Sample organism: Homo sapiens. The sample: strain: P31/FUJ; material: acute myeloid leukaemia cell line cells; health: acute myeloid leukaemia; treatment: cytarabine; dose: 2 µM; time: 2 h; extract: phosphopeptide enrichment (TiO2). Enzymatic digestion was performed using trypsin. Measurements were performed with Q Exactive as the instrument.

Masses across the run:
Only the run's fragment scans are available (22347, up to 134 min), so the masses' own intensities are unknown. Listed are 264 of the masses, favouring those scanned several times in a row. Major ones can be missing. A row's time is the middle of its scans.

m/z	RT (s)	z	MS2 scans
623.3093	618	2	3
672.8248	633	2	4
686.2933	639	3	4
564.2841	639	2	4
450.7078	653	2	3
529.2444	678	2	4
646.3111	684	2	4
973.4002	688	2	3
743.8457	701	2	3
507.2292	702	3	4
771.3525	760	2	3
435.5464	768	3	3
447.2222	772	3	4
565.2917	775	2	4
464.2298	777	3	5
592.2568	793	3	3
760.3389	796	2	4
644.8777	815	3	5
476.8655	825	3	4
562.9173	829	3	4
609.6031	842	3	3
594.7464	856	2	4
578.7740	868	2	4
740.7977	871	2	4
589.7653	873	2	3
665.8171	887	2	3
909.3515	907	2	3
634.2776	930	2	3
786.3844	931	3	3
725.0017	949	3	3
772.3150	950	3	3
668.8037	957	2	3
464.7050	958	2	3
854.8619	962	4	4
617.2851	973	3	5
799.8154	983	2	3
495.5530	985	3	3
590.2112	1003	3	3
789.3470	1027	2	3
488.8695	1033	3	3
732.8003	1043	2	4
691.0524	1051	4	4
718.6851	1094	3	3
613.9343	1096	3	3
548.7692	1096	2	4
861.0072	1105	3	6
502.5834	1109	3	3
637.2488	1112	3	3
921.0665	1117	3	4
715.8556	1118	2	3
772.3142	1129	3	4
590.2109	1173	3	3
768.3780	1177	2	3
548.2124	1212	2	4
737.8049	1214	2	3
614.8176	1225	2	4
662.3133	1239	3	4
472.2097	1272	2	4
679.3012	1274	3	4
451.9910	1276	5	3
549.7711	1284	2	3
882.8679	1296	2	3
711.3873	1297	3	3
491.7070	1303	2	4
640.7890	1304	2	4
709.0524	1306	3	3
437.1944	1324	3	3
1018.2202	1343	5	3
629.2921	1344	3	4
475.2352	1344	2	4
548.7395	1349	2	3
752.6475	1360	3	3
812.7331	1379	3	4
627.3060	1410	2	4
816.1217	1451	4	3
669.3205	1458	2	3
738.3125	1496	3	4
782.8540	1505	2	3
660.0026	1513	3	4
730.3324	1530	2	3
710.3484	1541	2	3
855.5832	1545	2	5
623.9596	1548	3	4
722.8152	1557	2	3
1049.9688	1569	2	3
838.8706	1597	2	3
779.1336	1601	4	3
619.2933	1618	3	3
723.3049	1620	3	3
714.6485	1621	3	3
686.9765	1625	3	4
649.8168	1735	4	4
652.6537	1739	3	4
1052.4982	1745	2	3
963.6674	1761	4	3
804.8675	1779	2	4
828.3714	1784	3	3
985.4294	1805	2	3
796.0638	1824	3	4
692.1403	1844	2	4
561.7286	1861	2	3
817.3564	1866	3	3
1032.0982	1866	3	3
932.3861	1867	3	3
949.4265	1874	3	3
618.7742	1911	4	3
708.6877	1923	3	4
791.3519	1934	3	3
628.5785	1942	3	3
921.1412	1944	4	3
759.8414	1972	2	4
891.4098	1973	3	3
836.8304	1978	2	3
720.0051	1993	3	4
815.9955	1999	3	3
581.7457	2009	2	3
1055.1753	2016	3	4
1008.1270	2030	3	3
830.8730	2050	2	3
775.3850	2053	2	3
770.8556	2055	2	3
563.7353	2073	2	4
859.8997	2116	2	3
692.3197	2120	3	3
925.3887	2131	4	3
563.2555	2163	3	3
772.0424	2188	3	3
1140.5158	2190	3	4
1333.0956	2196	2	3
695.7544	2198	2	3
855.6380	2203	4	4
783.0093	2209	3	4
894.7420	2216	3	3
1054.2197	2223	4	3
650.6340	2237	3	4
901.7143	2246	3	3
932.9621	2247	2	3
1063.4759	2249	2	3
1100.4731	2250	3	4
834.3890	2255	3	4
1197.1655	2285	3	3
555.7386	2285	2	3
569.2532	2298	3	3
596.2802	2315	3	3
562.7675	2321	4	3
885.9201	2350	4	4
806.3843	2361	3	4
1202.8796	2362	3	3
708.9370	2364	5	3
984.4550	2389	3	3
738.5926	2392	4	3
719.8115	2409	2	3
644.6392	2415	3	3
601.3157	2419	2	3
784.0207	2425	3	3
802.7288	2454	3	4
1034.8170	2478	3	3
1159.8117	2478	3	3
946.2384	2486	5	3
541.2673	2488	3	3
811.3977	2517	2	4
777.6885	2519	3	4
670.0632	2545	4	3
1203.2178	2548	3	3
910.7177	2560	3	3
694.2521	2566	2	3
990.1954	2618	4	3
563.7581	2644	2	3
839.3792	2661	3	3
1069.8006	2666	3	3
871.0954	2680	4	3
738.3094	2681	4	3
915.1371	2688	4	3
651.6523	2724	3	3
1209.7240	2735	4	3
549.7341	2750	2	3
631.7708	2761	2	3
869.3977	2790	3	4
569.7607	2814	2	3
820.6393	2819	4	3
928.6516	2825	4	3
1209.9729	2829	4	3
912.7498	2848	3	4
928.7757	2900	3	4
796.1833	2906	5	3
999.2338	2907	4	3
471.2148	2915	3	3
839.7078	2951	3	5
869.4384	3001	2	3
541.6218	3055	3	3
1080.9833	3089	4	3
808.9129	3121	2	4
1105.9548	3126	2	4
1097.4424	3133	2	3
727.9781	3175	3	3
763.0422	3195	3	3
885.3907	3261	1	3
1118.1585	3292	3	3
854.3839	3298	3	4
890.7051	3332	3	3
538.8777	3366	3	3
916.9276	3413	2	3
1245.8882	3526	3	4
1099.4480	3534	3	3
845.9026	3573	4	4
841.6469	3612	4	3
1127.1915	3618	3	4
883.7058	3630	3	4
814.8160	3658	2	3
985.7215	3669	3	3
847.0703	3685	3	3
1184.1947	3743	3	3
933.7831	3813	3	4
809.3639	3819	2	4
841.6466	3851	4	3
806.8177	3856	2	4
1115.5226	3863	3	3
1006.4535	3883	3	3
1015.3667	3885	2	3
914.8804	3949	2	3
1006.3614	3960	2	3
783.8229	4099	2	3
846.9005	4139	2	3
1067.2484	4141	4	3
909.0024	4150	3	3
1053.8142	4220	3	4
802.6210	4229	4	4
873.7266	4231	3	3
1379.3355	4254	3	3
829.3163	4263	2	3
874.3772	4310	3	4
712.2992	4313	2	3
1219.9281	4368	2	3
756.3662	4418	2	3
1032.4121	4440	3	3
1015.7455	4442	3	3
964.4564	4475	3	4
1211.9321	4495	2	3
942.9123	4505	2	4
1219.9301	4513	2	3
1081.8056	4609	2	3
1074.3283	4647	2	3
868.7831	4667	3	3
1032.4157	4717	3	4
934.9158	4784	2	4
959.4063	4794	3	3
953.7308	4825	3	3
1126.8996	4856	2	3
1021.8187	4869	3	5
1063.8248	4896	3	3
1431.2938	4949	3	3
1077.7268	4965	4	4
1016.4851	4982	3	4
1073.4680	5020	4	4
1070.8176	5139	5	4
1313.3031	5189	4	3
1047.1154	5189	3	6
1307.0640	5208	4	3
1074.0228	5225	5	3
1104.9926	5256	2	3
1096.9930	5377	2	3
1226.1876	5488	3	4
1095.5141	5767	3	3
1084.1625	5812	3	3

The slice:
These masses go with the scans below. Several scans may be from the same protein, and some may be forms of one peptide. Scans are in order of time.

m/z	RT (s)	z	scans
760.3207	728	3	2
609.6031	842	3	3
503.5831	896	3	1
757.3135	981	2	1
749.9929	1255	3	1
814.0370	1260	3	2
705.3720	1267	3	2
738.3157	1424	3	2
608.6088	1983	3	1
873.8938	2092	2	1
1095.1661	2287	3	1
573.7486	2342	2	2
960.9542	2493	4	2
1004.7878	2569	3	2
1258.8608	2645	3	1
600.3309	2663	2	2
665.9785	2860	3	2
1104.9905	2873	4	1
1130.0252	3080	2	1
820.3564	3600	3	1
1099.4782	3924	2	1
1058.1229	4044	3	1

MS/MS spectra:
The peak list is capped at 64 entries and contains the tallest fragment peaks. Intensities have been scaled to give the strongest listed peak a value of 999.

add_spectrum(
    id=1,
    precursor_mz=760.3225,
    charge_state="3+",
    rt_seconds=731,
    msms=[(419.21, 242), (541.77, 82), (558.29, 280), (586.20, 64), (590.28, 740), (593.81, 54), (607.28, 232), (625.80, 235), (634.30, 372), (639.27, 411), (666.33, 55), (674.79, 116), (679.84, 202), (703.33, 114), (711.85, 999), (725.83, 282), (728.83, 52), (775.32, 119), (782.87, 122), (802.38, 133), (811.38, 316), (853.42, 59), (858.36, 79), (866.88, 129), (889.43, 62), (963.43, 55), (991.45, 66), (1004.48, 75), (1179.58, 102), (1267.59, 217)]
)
Rank 1: NSGSSQGLGGS[Phospho]PGSHSHTTMANK (prob. 0.55) / something unlisted (prob. 0.45)
Peak identities: y12^2 634.30 | y15-H3PO4^2 725.83 | y7 802.38 | y8 889.43 | y12 1267.59

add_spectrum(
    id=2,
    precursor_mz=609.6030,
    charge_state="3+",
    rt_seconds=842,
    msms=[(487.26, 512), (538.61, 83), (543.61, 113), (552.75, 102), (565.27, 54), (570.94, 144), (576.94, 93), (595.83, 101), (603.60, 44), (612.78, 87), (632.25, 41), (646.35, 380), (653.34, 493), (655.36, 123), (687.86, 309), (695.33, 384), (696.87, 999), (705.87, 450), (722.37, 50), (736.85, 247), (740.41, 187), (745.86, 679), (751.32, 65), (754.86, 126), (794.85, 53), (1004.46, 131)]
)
Rank 1: THTTALAGRS[Phospho]PS[Phospho]PASGR (prob. 0.80) / T[Phospho]HTTALAGRSPS[Phospho]PASGR (prob. 0.10) / something unlisted (prob. 0.10)
The doubt is over which residue is modified.
Peak identities for the leading candidate: y5 487.26 | y11-H3PO4^2 552.75 | precursor-H3PO4^3 576.94 | precursor-H2O^3 603.60 | y7-H3PO4 653.34 | y14-H3PO4^2 695.33 | y15-H3PO4^2 745.86 | y7 751.32 | y15^2 794.85

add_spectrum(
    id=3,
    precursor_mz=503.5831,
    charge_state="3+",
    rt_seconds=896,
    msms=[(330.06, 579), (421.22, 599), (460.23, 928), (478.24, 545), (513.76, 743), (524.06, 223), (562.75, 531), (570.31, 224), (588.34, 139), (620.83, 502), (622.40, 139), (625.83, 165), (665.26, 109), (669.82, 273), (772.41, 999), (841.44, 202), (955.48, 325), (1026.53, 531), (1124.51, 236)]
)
Rank 1: AVTIANS[Phospho]PSKPSEK (prob. 0.98)
Peak identities: y8-H3PO4^2 421.22 | y9-H3PO4^2 478.24 | y10-H3PO4^2 513.76 | y10^2 562.75 | y11-H3PO4^2 570.31 | y5 588.34 | y12-H3PO4^2 620.83 | y12^2 669.82 | y7 772.41 | y8-H3PO4 841.44 | y9-H3PO4 955.48 | y10-H3PO4 1026.53 | y10 1124.51

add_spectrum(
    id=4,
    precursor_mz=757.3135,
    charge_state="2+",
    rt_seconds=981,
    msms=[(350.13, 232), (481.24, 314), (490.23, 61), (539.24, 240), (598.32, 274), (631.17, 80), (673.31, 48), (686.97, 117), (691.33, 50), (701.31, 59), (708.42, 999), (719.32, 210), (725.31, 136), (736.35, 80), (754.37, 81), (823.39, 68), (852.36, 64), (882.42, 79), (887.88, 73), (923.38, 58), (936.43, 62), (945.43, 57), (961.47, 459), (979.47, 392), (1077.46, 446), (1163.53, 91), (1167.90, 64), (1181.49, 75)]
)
Rank 1: YADSPGASS[Phospho]PEQPK (prob. 0.70) / YADSPGAS[Phospho]SPEQPK (prob. 0.20)
The doubt is over which residue is modified.
Peak identities for the leading candidate: b3 350.13 | y10^2 539.24 | y5 598.32 | y7-H3PO4 754.37 | y7 852.36 | y9-H3PO4 882.42 | y8 923.38 | y10-H3PO4 979.47 | y10 1077.46

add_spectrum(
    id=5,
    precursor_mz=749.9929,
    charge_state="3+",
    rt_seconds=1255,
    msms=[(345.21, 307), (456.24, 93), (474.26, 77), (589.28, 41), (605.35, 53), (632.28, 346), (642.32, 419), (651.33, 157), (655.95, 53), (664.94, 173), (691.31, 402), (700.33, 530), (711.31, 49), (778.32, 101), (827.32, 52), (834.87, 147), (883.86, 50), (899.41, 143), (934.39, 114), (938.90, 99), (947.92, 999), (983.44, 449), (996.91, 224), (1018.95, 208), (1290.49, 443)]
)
Rank 1: IAAPELHKGDS[Phospho]DSEEDEPTK (prob. 0.80) / IAAPELHKGDSDS[Phospho]EEDEPTK (prob. 0.15)
The doubt is over which residue is modified.
Peak identities for the leading candidate: y3 345.21 | y4 474.26 | y5 589.28 | y17^3 664.94 | y6-H2O 700.33 | y14-H3PO4^2 778.32 | y14^2 827.32 | y15-H3PO4^2 834.87 | y15^2 883.86 | y16-H3PO4^2 899.41 | y8 934.39 | y17-H3PO4^2 947.92 | y18-H3PO4^2 983.44 | y17^2 996.91 | y19-H3PO4^2 1018.95 | y12-H3PO4 1290.49

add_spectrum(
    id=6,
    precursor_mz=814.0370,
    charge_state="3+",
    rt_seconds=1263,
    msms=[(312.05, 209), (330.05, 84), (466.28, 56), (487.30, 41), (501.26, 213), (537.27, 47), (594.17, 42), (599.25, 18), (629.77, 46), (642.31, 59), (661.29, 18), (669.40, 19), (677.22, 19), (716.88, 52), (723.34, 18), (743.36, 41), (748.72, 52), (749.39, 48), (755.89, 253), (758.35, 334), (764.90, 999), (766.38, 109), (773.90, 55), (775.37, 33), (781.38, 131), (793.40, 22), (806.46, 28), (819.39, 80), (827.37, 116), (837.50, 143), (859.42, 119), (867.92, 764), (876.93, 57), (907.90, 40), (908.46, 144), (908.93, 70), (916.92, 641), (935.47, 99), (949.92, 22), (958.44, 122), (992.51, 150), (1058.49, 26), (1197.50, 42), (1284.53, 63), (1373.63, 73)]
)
Rank 1: VKAQT[Phospho]PPGPSLSGSKS[Phospho]PC[Carbamidomethyl]PQEK (prob. 0.85) / VKAQT[Phospho]PPGPSLSGS[Phospho]KSPC[Carbamidomethyl]PQEK (prob. 0.05)
The doubt is over which residue is modified.
Peak identities for the leading candidate: y4 501.26 | y10^2 599.25 | b13-NH3^2 642.31 | y5 661.29 | y6 758.35 | precursor-H3PO4^3 781.38 | y16-H3PO4^2 819.39 | y7-H3PO4 827.37 | b8 859.42 | y17-H3PO4^2 867.92 | y17-H2O^2 907.90 | y17^2 916.92 | y18-H3PO4^2 958.44 | y10 1197.50 | y11 1284.53

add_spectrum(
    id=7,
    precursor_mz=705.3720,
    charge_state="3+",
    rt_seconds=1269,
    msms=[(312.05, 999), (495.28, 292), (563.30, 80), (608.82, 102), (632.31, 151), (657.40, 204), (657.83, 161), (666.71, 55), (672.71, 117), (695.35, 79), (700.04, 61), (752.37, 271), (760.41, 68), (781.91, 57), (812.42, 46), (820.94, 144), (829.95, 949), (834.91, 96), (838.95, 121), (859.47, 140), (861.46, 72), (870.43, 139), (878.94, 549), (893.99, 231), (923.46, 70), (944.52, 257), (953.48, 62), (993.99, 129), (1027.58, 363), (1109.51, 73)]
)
Rank 1: KTKPPRPDS[Phospho]PATTPNISVK (prob. 0.90)
Peak identities: b9-H3PO4^2 495.28 | PPRPD internal 563.30 | y6 657.40 | precursor-H3PO4^3 672.71 | y16-H3PO4^2 829.95 | b15^2 834.91 | y8 859.47 | y16-NH3^2 870.43 | y16^2 878.94 | y17-H3PO4^2 893.99 | y18-H3PO4^2 944.52 | y10 1027.58

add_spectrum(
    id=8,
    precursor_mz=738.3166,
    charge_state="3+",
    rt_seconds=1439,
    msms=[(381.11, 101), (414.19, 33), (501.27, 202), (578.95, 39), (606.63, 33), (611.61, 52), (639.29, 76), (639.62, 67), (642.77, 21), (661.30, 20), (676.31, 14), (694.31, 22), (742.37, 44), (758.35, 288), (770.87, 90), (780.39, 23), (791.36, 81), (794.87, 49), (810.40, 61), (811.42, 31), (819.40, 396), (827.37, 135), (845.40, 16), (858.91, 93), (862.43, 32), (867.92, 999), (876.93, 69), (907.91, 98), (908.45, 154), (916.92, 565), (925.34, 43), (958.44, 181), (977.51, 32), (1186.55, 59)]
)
Compared with scan 6, the neutral mass is about 227.16 Da lighter. Shared peaks include that scan's y4, y5, y6 and y17^2.
Rank 1: AQT[Phospho]PPGPSLSGSKS[Phospho]PC[Carbamidomethyl]PQEK (prob. 0.98)
Peak identities: b3 381.11 | y7-H3PO4^2 414.19 | y4 501.27 | y17^3 611.61 | y11^2 642.77 | y5 661.30 | y14-H3PO4^2 742.37 | y6 758.35 | y15-H3PO4^2 770.87 | y14^2 791.36 | y16-H3PO4^2 819.40 | y7-H3PO4 827.37 | y17-H3PO4^2 867.92 | y17-H2O^2 907.91 | y17^2 916.92 | y7 925.34 | y18-H3PO4^2 958.44 | y11-H3PO4 1186.55

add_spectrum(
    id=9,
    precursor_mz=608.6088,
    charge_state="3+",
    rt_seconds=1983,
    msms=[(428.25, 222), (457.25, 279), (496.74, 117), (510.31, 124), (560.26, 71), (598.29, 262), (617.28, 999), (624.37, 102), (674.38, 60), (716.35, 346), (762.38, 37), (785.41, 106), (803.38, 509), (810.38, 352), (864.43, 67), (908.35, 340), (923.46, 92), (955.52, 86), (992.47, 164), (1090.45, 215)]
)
Rank 1: DSGRLS[Phospho]PDLSVC[Carbamidomethyl]GQPR (prob. 0.75) / DS[Phospho]GRLSPDLSVC[Carbamidomethyl]GQPR (prob. 0.15)
The doubt is over which residue is modified.
Peak identities for the leading candidate: y4 457.25 | b6-H3PO4 598.29 | y5 617.28 | y6 716.35 | y7 803.38 | b8-H3PO4 810.38 | b8 908.35 | b9-H3PO4 923.46 | b10-H2O 1090.45

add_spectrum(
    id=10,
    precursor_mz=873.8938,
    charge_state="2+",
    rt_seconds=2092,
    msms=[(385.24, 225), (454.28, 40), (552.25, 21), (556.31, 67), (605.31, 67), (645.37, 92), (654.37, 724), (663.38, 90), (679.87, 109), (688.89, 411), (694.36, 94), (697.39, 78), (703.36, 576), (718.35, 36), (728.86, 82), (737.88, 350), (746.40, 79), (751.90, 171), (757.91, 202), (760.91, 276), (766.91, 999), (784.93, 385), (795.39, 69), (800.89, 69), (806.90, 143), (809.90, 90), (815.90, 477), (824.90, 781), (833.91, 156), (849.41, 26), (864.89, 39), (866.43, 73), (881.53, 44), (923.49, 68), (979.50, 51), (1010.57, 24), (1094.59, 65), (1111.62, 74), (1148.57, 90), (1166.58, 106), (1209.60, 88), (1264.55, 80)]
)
Rank 1: SSS[Phospho]PVTELASRS[Phospho]PIR (prob. 0.98)
Peak identities: y4-H3PO4 454.28 | y4 552.25 | y10-H3PO4^2 556.31 | y10^2 605.31 | y12-H3PO4^2 654.37 | y12-H2O^2 694.36 | y12^2 703.36 | y13-H3PO4^2 737.88 | y6 795.39 | precursor-H3PO4^2 824.90 | y7-NH3 849.41 | precursor-H2O^2 864.89 | y7 866.43 | y8-H3PO4 881.53 | y8 979.50 | y9-H3PO4 1010.57 | y10-H3PO4 1111.62 | y10 1209.60 | b12-H3PO4 1264.55

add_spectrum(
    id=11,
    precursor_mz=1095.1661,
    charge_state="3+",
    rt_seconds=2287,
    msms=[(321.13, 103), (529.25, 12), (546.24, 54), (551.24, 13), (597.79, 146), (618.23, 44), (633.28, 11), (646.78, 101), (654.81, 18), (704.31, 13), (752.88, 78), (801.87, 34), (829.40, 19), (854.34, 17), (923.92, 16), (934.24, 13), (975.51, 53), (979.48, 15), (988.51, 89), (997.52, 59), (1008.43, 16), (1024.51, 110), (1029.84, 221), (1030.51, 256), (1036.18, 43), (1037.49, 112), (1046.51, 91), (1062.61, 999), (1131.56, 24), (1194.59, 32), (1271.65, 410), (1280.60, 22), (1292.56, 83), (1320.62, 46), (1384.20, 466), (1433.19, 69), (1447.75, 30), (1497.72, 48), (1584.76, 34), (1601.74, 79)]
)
Rank 1: HGGS[Phospho]PQPLATTPLSQEPVNPPSEAS[Phospho]PTRDR (prob. 0.45) / HGGS[Phospho]PQPLATTPLSQEPVNPPS[Phospho]EASPTRDR (prob. 0.10) / HGGS[Phospho]PQPLATTPLSQEPVNPPSEASPT[Phospho]RDR (prob. 0.05) / something unlisted (prob. 0.40)
The doubt is over which residue is modified.
Peak identities for the leading candidate: b4-H3PO4 321.13 | b6-H3PO4 546.24 | y11-H3PO4^2 597.79 | y11^2 646.78 | y12-H3PO4^2 654.81 | b14-NH3^2 704.31 | y14-H3PO4^2 752.88 | y14^2 801.87 | b8 854.34 | b10-H2O 1008.43 | y11-H3PO4 1194.59 | y24-H3PO4^2 1271.65 | y11 1292.56 | y24^2 1320.62 | y26-H3PO4^2 1384.20 | y26^2 1433.19

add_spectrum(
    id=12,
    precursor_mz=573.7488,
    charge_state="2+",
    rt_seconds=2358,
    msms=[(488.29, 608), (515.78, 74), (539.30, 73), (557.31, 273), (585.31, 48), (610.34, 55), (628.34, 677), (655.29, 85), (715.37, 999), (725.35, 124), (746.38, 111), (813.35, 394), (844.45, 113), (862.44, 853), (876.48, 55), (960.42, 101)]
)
Rank 1: GEFSAS[Phospho]PMLK (prob. 0.99)
Peak identities: y4 488.29 | y5-H3PO4 557.31 | y6-H3PO4 628.34 | y5 655.29 | y7-H3PO4 715.37 | y7 813.35 | y8-H3PO4 862.44 | y8 960.42

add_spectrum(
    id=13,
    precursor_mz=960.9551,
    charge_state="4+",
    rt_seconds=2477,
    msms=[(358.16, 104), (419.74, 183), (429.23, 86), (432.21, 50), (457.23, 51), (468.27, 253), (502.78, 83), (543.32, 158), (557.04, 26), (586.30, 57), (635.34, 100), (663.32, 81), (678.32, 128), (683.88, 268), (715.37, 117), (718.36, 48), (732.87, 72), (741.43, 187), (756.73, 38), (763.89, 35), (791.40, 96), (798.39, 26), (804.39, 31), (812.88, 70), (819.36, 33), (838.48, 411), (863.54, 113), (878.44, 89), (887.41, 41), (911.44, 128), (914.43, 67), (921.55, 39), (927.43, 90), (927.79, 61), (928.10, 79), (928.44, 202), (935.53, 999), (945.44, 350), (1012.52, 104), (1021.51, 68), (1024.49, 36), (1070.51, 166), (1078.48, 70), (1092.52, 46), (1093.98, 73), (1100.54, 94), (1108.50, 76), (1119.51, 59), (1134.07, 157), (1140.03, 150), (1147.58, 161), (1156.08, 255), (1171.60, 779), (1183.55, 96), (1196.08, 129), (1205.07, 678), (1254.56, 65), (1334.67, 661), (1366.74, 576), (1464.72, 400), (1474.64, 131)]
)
Rank 1: LEDVSKPPAYAYPATPSSHPTS[Phospho]PPPAS[Phospho]PPPTPGITR (prob. 0.35) / LEDVSKPPAYAYPATPSS[Phospho]HPTSPPPAS[Phospho]PPPTPGITR (prob. 0.25) / LEDVSKPPAYAYPATPS[Phospho]SHPTSPPPAS[Phospho]PPPTPGITR (prob. 0.25) / something unlisted (prob. 0.15)
The doubt is over which residue is modified.
Peak identities for the leading candidate: b3 358.16 | y8^2 419.74 | b4 457.23 | y9^2 468.27 | y10-H3PO4^2 502.78 | y5 543.32 | b11^2 586.30 | y13-H3PO4^2 635.34 | PPAYAY internal 663.32 | y14-H3PO4^2 683.88 | y14^2 732.87 | y7 741.43 | y8 838.48 | y26^3 914.43 | y9 935.53 | y21-H3PO4^2 1070.51 | y21^2 1119.51 | b11 1171.60 | y24-H3PO4^2 1205.07 | b12 1334.67 | y14-H3PO4 1366.74 | y14 1464.72

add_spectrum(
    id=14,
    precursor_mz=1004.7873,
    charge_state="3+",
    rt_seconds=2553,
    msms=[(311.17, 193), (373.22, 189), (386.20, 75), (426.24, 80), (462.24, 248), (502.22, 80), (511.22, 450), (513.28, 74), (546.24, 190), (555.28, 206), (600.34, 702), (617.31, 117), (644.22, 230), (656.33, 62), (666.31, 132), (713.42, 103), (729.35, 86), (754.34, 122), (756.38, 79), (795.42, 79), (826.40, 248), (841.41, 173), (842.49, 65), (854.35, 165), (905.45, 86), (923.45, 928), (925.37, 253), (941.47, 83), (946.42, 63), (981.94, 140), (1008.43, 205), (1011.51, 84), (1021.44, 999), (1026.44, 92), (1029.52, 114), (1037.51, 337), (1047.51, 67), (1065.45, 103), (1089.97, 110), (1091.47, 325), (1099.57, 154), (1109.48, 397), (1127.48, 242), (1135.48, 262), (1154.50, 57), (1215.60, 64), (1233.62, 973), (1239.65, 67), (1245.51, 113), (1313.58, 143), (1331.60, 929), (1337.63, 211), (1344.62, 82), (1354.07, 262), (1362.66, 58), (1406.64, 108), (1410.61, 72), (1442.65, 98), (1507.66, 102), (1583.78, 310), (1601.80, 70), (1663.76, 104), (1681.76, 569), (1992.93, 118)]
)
Rank 1: HGGS[Phospho]PQPLATTPLSQEPVNPPSEAS[Phospho]PTR (prob. 0.85) / something unlisted (prob. 0.15)
Peak identities: PVN internal 311.17 | y3 373.22 | PLSQ internal 426.24 | y9-H3PO4^2 462.24 | y9-H2O^2 502.22 | y9^2 511.22 | y5-H3PO4 513.28 | b6-H3PO4 546.24 | PLSQE internal 555.28 | y12-H3PO4^2 617.31 | b6 644.22 | y12^2 666.31 | y7-H3PO4 729.35 | b8-H3PO4 756.38 | y8-H3PO4 826.40 | b8 854.35 | y9-H3PO4 923.45 | b10-H2O 1008.43 | y9 1021.44 | b10 1026.44 | b11-H3PO4 1029.52 | y10-H3PO4 1037.51 | b11-H2O 1109.48 | b11 1127.48 | y10 1135.48 | y12-H3PO4 1233.62 | b13-H3PO4 1239.65 | y12-H2O 1313.58 | y12 1331.60 | b13 1337.63 | y13-H3PO4 1362.66 | b14-H2O 1406.64 | b27-H2O^2 1410.61 | y13-H2O 1442.65 | b16-H3PO4 1583.78 | b16-H2O 1663.76 | b16 1681.76

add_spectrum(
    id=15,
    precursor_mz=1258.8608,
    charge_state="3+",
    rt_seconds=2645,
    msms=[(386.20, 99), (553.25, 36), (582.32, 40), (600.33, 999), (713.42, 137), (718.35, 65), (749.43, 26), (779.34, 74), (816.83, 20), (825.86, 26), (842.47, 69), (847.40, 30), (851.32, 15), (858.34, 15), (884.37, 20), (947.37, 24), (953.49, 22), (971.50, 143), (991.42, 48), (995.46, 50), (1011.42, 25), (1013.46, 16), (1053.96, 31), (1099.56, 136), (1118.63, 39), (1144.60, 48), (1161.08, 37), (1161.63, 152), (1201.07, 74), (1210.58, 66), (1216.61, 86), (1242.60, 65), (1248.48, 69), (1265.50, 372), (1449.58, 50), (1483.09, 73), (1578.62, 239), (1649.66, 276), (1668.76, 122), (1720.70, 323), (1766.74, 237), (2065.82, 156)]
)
Rank 1: NGFPHPEPDC[Carbamidomethyl]NPSEAASEESNS[Phospho]EIEQEIPVEQK (prob. 0.50) / NGFPHPEPDC[Carbamidomethyl]NPSEAASEES[Phospho]NSEIEQEIPVEQK (prob. 0.30) / NGFPHPEPDC[Carbamidomethyl]NPSEAAS[Phospho]EESNSEIEQEIPVEQK (prob. 0.10)
The doubt is over which residue is modified.
Peak identities for the leading candidate: y3-H2O 386.20 | b5 553.25 | y5 600.33 | y6 713.42 | b7 779.34 | y7 842.47 | y8-NH3 953.49 | b9 991.42 | y9 1099.56 | b11-NH3 1248.48 | b11 1265.50 | b13 1449.58 | b14 1578.62 | b15 1649.66 | b16 1720.70 | b19 2065.82

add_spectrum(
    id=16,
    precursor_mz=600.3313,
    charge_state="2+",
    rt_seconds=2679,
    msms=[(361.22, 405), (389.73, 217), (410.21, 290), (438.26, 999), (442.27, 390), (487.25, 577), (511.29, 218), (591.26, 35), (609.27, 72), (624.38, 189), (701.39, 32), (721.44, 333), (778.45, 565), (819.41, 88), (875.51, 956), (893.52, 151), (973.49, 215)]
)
Rank 1: LIPGPLS[Phospho]PVAR (prob. 0.99)
Peak identities: y7-H3PO4^2 361.22 | y8-H3PO4^2 389.73 | y7^2 410.21 | y9-H3PO4^2 438.26 | y4 442.27 | y9^2 487.25 | y5-H3PO4 511.29 | y5-H2O 591.26 | y5 609.27 | y6-H3PO4 624.38 | y7-H3PO4 721.44 | y8-H3PO4 778.45 | y7 819.41 | y9-H3PO4 875.51 | y9 973.49

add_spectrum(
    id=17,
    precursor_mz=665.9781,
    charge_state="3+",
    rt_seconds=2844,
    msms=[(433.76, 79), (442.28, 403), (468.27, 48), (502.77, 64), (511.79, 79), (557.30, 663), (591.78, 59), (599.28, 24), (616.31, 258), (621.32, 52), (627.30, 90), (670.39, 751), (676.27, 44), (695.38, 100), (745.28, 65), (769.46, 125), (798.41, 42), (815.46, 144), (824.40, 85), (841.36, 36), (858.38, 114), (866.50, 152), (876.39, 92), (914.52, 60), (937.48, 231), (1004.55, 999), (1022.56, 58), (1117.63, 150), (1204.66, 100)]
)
Rank 1: AGMSSNQSISS[Phospho]PVLDAVPR (prob. 0.85) / something unlisted (prob. 0.15)
Peak identities: y8^2 433.76 | y4 442.28 | y9-H3PO4^2 468.27 | y10-H3PO4^2 511.79 | y5 557.30 | y6 670.39 | b7 676.27 | b8-H2O 745.28 | y7 769.46 | b9-H2O 858.38 | y8 866.50 | b9 876.39 | y10-H3PO4 1022.56

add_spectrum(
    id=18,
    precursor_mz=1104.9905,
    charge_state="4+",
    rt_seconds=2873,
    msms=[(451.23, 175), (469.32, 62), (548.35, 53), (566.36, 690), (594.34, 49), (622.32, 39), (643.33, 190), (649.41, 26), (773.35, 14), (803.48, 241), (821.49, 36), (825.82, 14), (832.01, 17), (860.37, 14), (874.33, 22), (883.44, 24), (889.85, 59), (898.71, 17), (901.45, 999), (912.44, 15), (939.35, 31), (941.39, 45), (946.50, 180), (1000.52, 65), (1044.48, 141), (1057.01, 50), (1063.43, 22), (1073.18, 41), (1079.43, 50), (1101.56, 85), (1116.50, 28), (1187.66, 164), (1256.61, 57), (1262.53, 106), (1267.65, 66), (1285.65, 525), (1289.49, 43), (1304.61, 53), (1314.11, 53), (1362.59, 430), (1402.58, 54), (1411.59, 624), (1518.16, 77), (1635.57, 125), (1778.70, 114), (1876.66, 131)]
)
Rank 1: VLPSISLS[Phospho]PGPQPPKS[Phospho]PGPHS[Phospho]EEEDEAEPSTVPGT[Phospho]PPPKK (prob. 0.15) / VLPS[Phospho]ISLS[Phospho]PGPQPPKS[Phospho]PGPHSEEEDEAEPSTVPGT[Phospho]PPPKK (prob. 0.10) / VLPSIS[Phospho]LS[Phospho]PGPQPPKS[Phospho]PGPHSEEEDEAEPSTVPGT[Phospho]PPPKK (prob. 0.10) / something unlisted (prob. 0.65)
The doubt is over which residue is modified.
Peak identities for the leading candidate: y8^2 451.23 | y5 566.36 | y12-H3PO4^2 594.34 | y12^2 643.33 | y8-H3PO4 803.48 | y8-H2O 883.44 | y8 901.45 | y9 1000.52 | y10 1101.56 | y12-H3PO4 1187.66 | b12 1256.61 | y12-H2O 1267.65 | y12 1285.65

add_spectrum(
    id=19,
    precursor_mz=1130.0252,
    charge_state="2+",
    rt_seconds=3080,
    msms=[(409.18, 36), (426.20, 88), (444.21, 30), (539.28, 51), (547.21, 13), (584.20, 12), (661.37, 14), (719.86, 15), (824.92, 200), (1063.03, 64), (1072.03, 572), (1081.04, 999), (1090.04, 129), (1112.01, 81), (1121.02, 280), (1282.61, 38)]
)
Rank 1: ELSNS[Phospho]PLRENSFGSPLEFR (prob. 0.90)
Peak identities: b4-H2O 426.20 | b4 444.21 | y5 661.37 | y12^2 719.86 | y14^2 824.92 | precursor-H3PO4^2 1081.04 | precursor-H2O^2 1121.02 | y11 1282.61

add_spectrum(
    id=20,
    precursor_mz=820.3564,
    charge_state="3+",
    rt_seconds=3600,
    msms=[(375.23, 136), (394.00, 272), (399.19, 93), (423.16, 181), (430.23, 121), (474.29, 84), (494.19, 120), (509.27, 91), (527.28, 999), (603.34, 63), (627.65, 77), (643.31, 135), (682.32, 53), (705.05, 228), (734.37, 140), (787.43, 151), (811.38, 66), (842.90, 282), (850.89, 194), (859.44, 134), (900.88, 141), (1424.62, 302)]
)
Rank 1: EQNSALPTS[Phospho]SQDEELM[Oxidation]EVVEK (prob. 0.35) / EQNSALPTSS[Phospho]QDEELM[Oxidation]EVVEK (prob. 0.30) / EQNSALPT[Phospho]SSQDEELM[Oxidation]EVVEK (prob. 0.20) / something unlisted (prob. 0.15)
The doubt is over which residue is modified.
Peak identities for the leading candidate: y3 375.23 | y4 474.29 | y5 603.34 | b6 643.31 | y14-H3PO4^2 811.38

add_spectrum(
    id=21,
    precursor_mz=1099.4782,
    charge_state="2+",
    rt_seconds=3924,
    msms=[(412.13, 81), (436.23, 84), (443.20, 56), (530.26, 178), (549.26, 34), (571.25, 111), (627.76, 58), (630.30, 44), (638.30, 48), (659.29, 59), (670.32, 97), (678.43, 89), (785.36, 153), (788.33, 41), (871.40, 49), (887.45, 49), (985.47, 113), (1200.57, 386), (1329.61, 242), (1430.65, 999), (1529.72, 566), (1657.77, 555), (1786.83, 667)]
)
Rank 1: S[Phospho]PFEGAVTESQSLFSDNFR (prob. 0.99)
Peak identities: b3 412.13 | y3 436.23 | b4-H3PO4 443.20 | b6-H3PO4 571.25 | y5 638.30 | b7-H3PO4 670.32 | y6 785.36 | y8 985.47 | y10 1200.57 | y11 1329.61 | y12 1430.65 | y13 1529.72 | y15 1657.77 | y16 1786.83

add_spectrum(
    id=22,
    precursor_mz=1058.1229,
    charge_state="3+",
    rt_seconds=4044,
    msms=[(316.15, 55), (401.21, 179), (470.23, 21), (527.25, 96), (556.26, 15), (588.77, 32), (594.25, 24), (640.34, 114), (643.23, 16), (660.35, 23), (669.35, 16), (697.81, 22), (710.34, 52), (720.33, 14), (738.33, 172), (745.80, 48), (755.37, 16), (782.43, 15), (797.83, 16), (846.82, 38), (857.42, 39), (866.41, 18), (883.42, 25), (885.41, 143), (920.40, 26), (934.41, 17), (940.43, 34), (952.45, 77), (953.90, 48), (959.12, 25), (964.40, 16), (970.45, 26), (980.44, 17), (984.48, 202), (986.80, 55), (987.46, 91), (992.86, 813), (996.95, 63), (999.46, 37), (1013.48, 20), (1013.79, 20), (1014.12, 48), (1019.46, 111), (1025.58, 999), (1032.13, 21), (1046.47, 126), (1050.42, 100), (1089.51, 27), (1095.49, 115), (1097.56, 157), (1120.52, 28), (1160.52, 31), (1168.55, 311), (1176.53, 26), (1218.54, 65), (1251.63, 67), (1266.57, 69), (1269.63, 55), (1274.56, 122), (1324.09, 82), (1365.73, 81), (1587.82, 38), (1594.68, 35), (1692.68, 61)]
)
Rank 1: DSLLDGHFVLATLSDTDSHS[Phospho]QDLGS[Phospho]PER (prob. 0.55) / DSLLDGHFVLATLSDTDS[Phospho]HSQDLGS[Phospho]PER (prob. 0.25) / DSLLDGHFVLATLSDT[Phospho]DSHSQDLGS[Phospho]PER (prob. 0.15)
The doubt is over which residue is modified.
Peak identities for the leading candidate: b3 316.15 | y3 401.21 | y4-H3PO4 470.23 | y5-H3PO4 527.25 | y10-H3PO4^2 594.25 | y6-H3PO4 640.34 | y10^2 643.23 | a7 710.34 | b7-H2O 720.33 | b7 738.33 | y13-H3PO4^2 745.80 | y7-H3PO4 755.37 | y15-H3PO4^2 846.82 | y8-H3PO4 883.42 | b8 885.41 | y17-H3PO4^2 953.90 | y8-NH3 964.40 | b9 984.48 | y9-H3PO4 1050.42 | y20-H3PO4^2 1095.49 | b10 1097.56 | b21^2 1160.52 | b12-H2O 1251.63 | b12 1269.63 | b23^2 1274.56 | y15-H3PO4 1692.68

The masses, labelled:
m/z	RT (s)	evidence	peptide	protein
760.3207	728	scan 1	NSGSSQGLGGS[Phospho]PGSHSHTTMANK (uncertain)	SH3BP1 (or a close relative), if the peptide is right
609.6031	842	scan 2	THTTALAGRS[Phospho]PS[Phospho]PASGR (site uncertain)	SRRM2
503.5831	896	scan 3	AVTIANS[Phospho]PSKPSEK	SRFBP1
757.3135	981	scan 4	YADSPGASS[Phospho]PEQPK (site uncertain)	ELF1
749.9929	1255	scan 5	IAAPELHKGDS[Phospho]DSEEDEPTK (site uncertain)	PRCC
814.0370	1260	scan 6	VKAQT[Phospho]PPGPSLSGSKS[Phospho]PC[Carbamidomethyl]PQEK (site uncertain)	SRRM2
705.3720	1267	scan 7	KTKPPRPDS[Phospho]PATTPNISVK	ELF1
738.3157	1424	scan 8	AQT[Phospho]PPGPSLSGSKS[Phospho]PC[Carbamidomethyl]PQEK	SRRM2
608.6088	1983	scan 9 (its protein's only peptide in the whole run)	DSGRLS[Phospho]PDLSVC[Carbamidomethyl]GQPR (site uncertain)	HASPIN (rests on one peptide)
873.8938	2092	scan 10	SSS[Phospho]PVTELASRS[Phospho]PIR	SRRM2
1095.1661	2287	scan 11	HGGS[Phospho]PQPLATTPLSQEPVNPPSEAS[Phospho]PTRDR (only a guess)	SRRM2, if the peptide is right
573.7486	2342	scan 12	GEFSAS[Phospho]PMLK	SRRM2
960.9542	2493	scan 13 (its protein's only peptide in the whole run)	LEDVSKPPAYAYPATPSSHPTS[Phospho]PPPAS[Phospho]PPPTPGITR (site uncertain)	TNRC18 (rests on one peptide)
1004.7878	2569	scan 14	HGGS[Phospho]PQPLATTPLSQEPVNPPSEAS[Phospho]PTR	SRRM2
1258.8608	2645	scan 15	NGFPHPEPDC[Carbamidomethyl]NPSEAASEESNS[Phospho]EIEQEIPVEQK (site uncertain)	DDX21
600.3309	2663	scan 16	LIPGPLS[Phospho]PVAR	PRRC2A
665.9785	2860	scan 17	AGMSSNQSISS[Phospho]PVLDAVPR	SRRM2
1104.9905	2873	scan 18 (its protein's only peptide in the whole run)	VLPSISLS[Phospho]PGPQPPKS[Phospho]PGPHS[Phospho]EEEDEAEPSTVPGT[Phospho]PPPKK (only a guess)	RAD9A, if the peptide is right (rests on one peptide)
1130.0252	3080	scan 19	ELSNS[Phospho]PLRENSFGSPLEFR	SRRM2
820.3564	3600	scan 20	EQNSALPTS[Phospho]SQDEELM[Oxidation]EVVEK (site uncertain)	SRRM2
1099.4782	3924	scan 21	S[Phospho]PFEGAVTESQSLFSDNFR	CNOT4
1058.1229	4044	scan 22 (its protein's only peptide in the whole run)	DSLLDGHFVLATLSDTDSHS[Phospho]QDLGS[Phospho]PER (site uncertain)	RAD9A (rests on one peptide)

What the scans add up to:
- Scans 2, 6, 8, 10, 12, 14, 17, 19 and 20: 9 peptides of Serine/arginine repetitive matrix protein 2 (SRRM2, Q9UQ35). These scans cover residues 286-302, 374-401, 999-1020, 1101-1115, 1119-1128, 1224-1244, 1316-1334 and 1394-1412 of its 2752 residues. Scan 11 may belong here too.
- Scans 4 and 7: 2 peptides of ETS-related transcription factor Elf-1 (ELF1, P32519). These scans cover residues 160-173 and 179-197 of its 619 residues.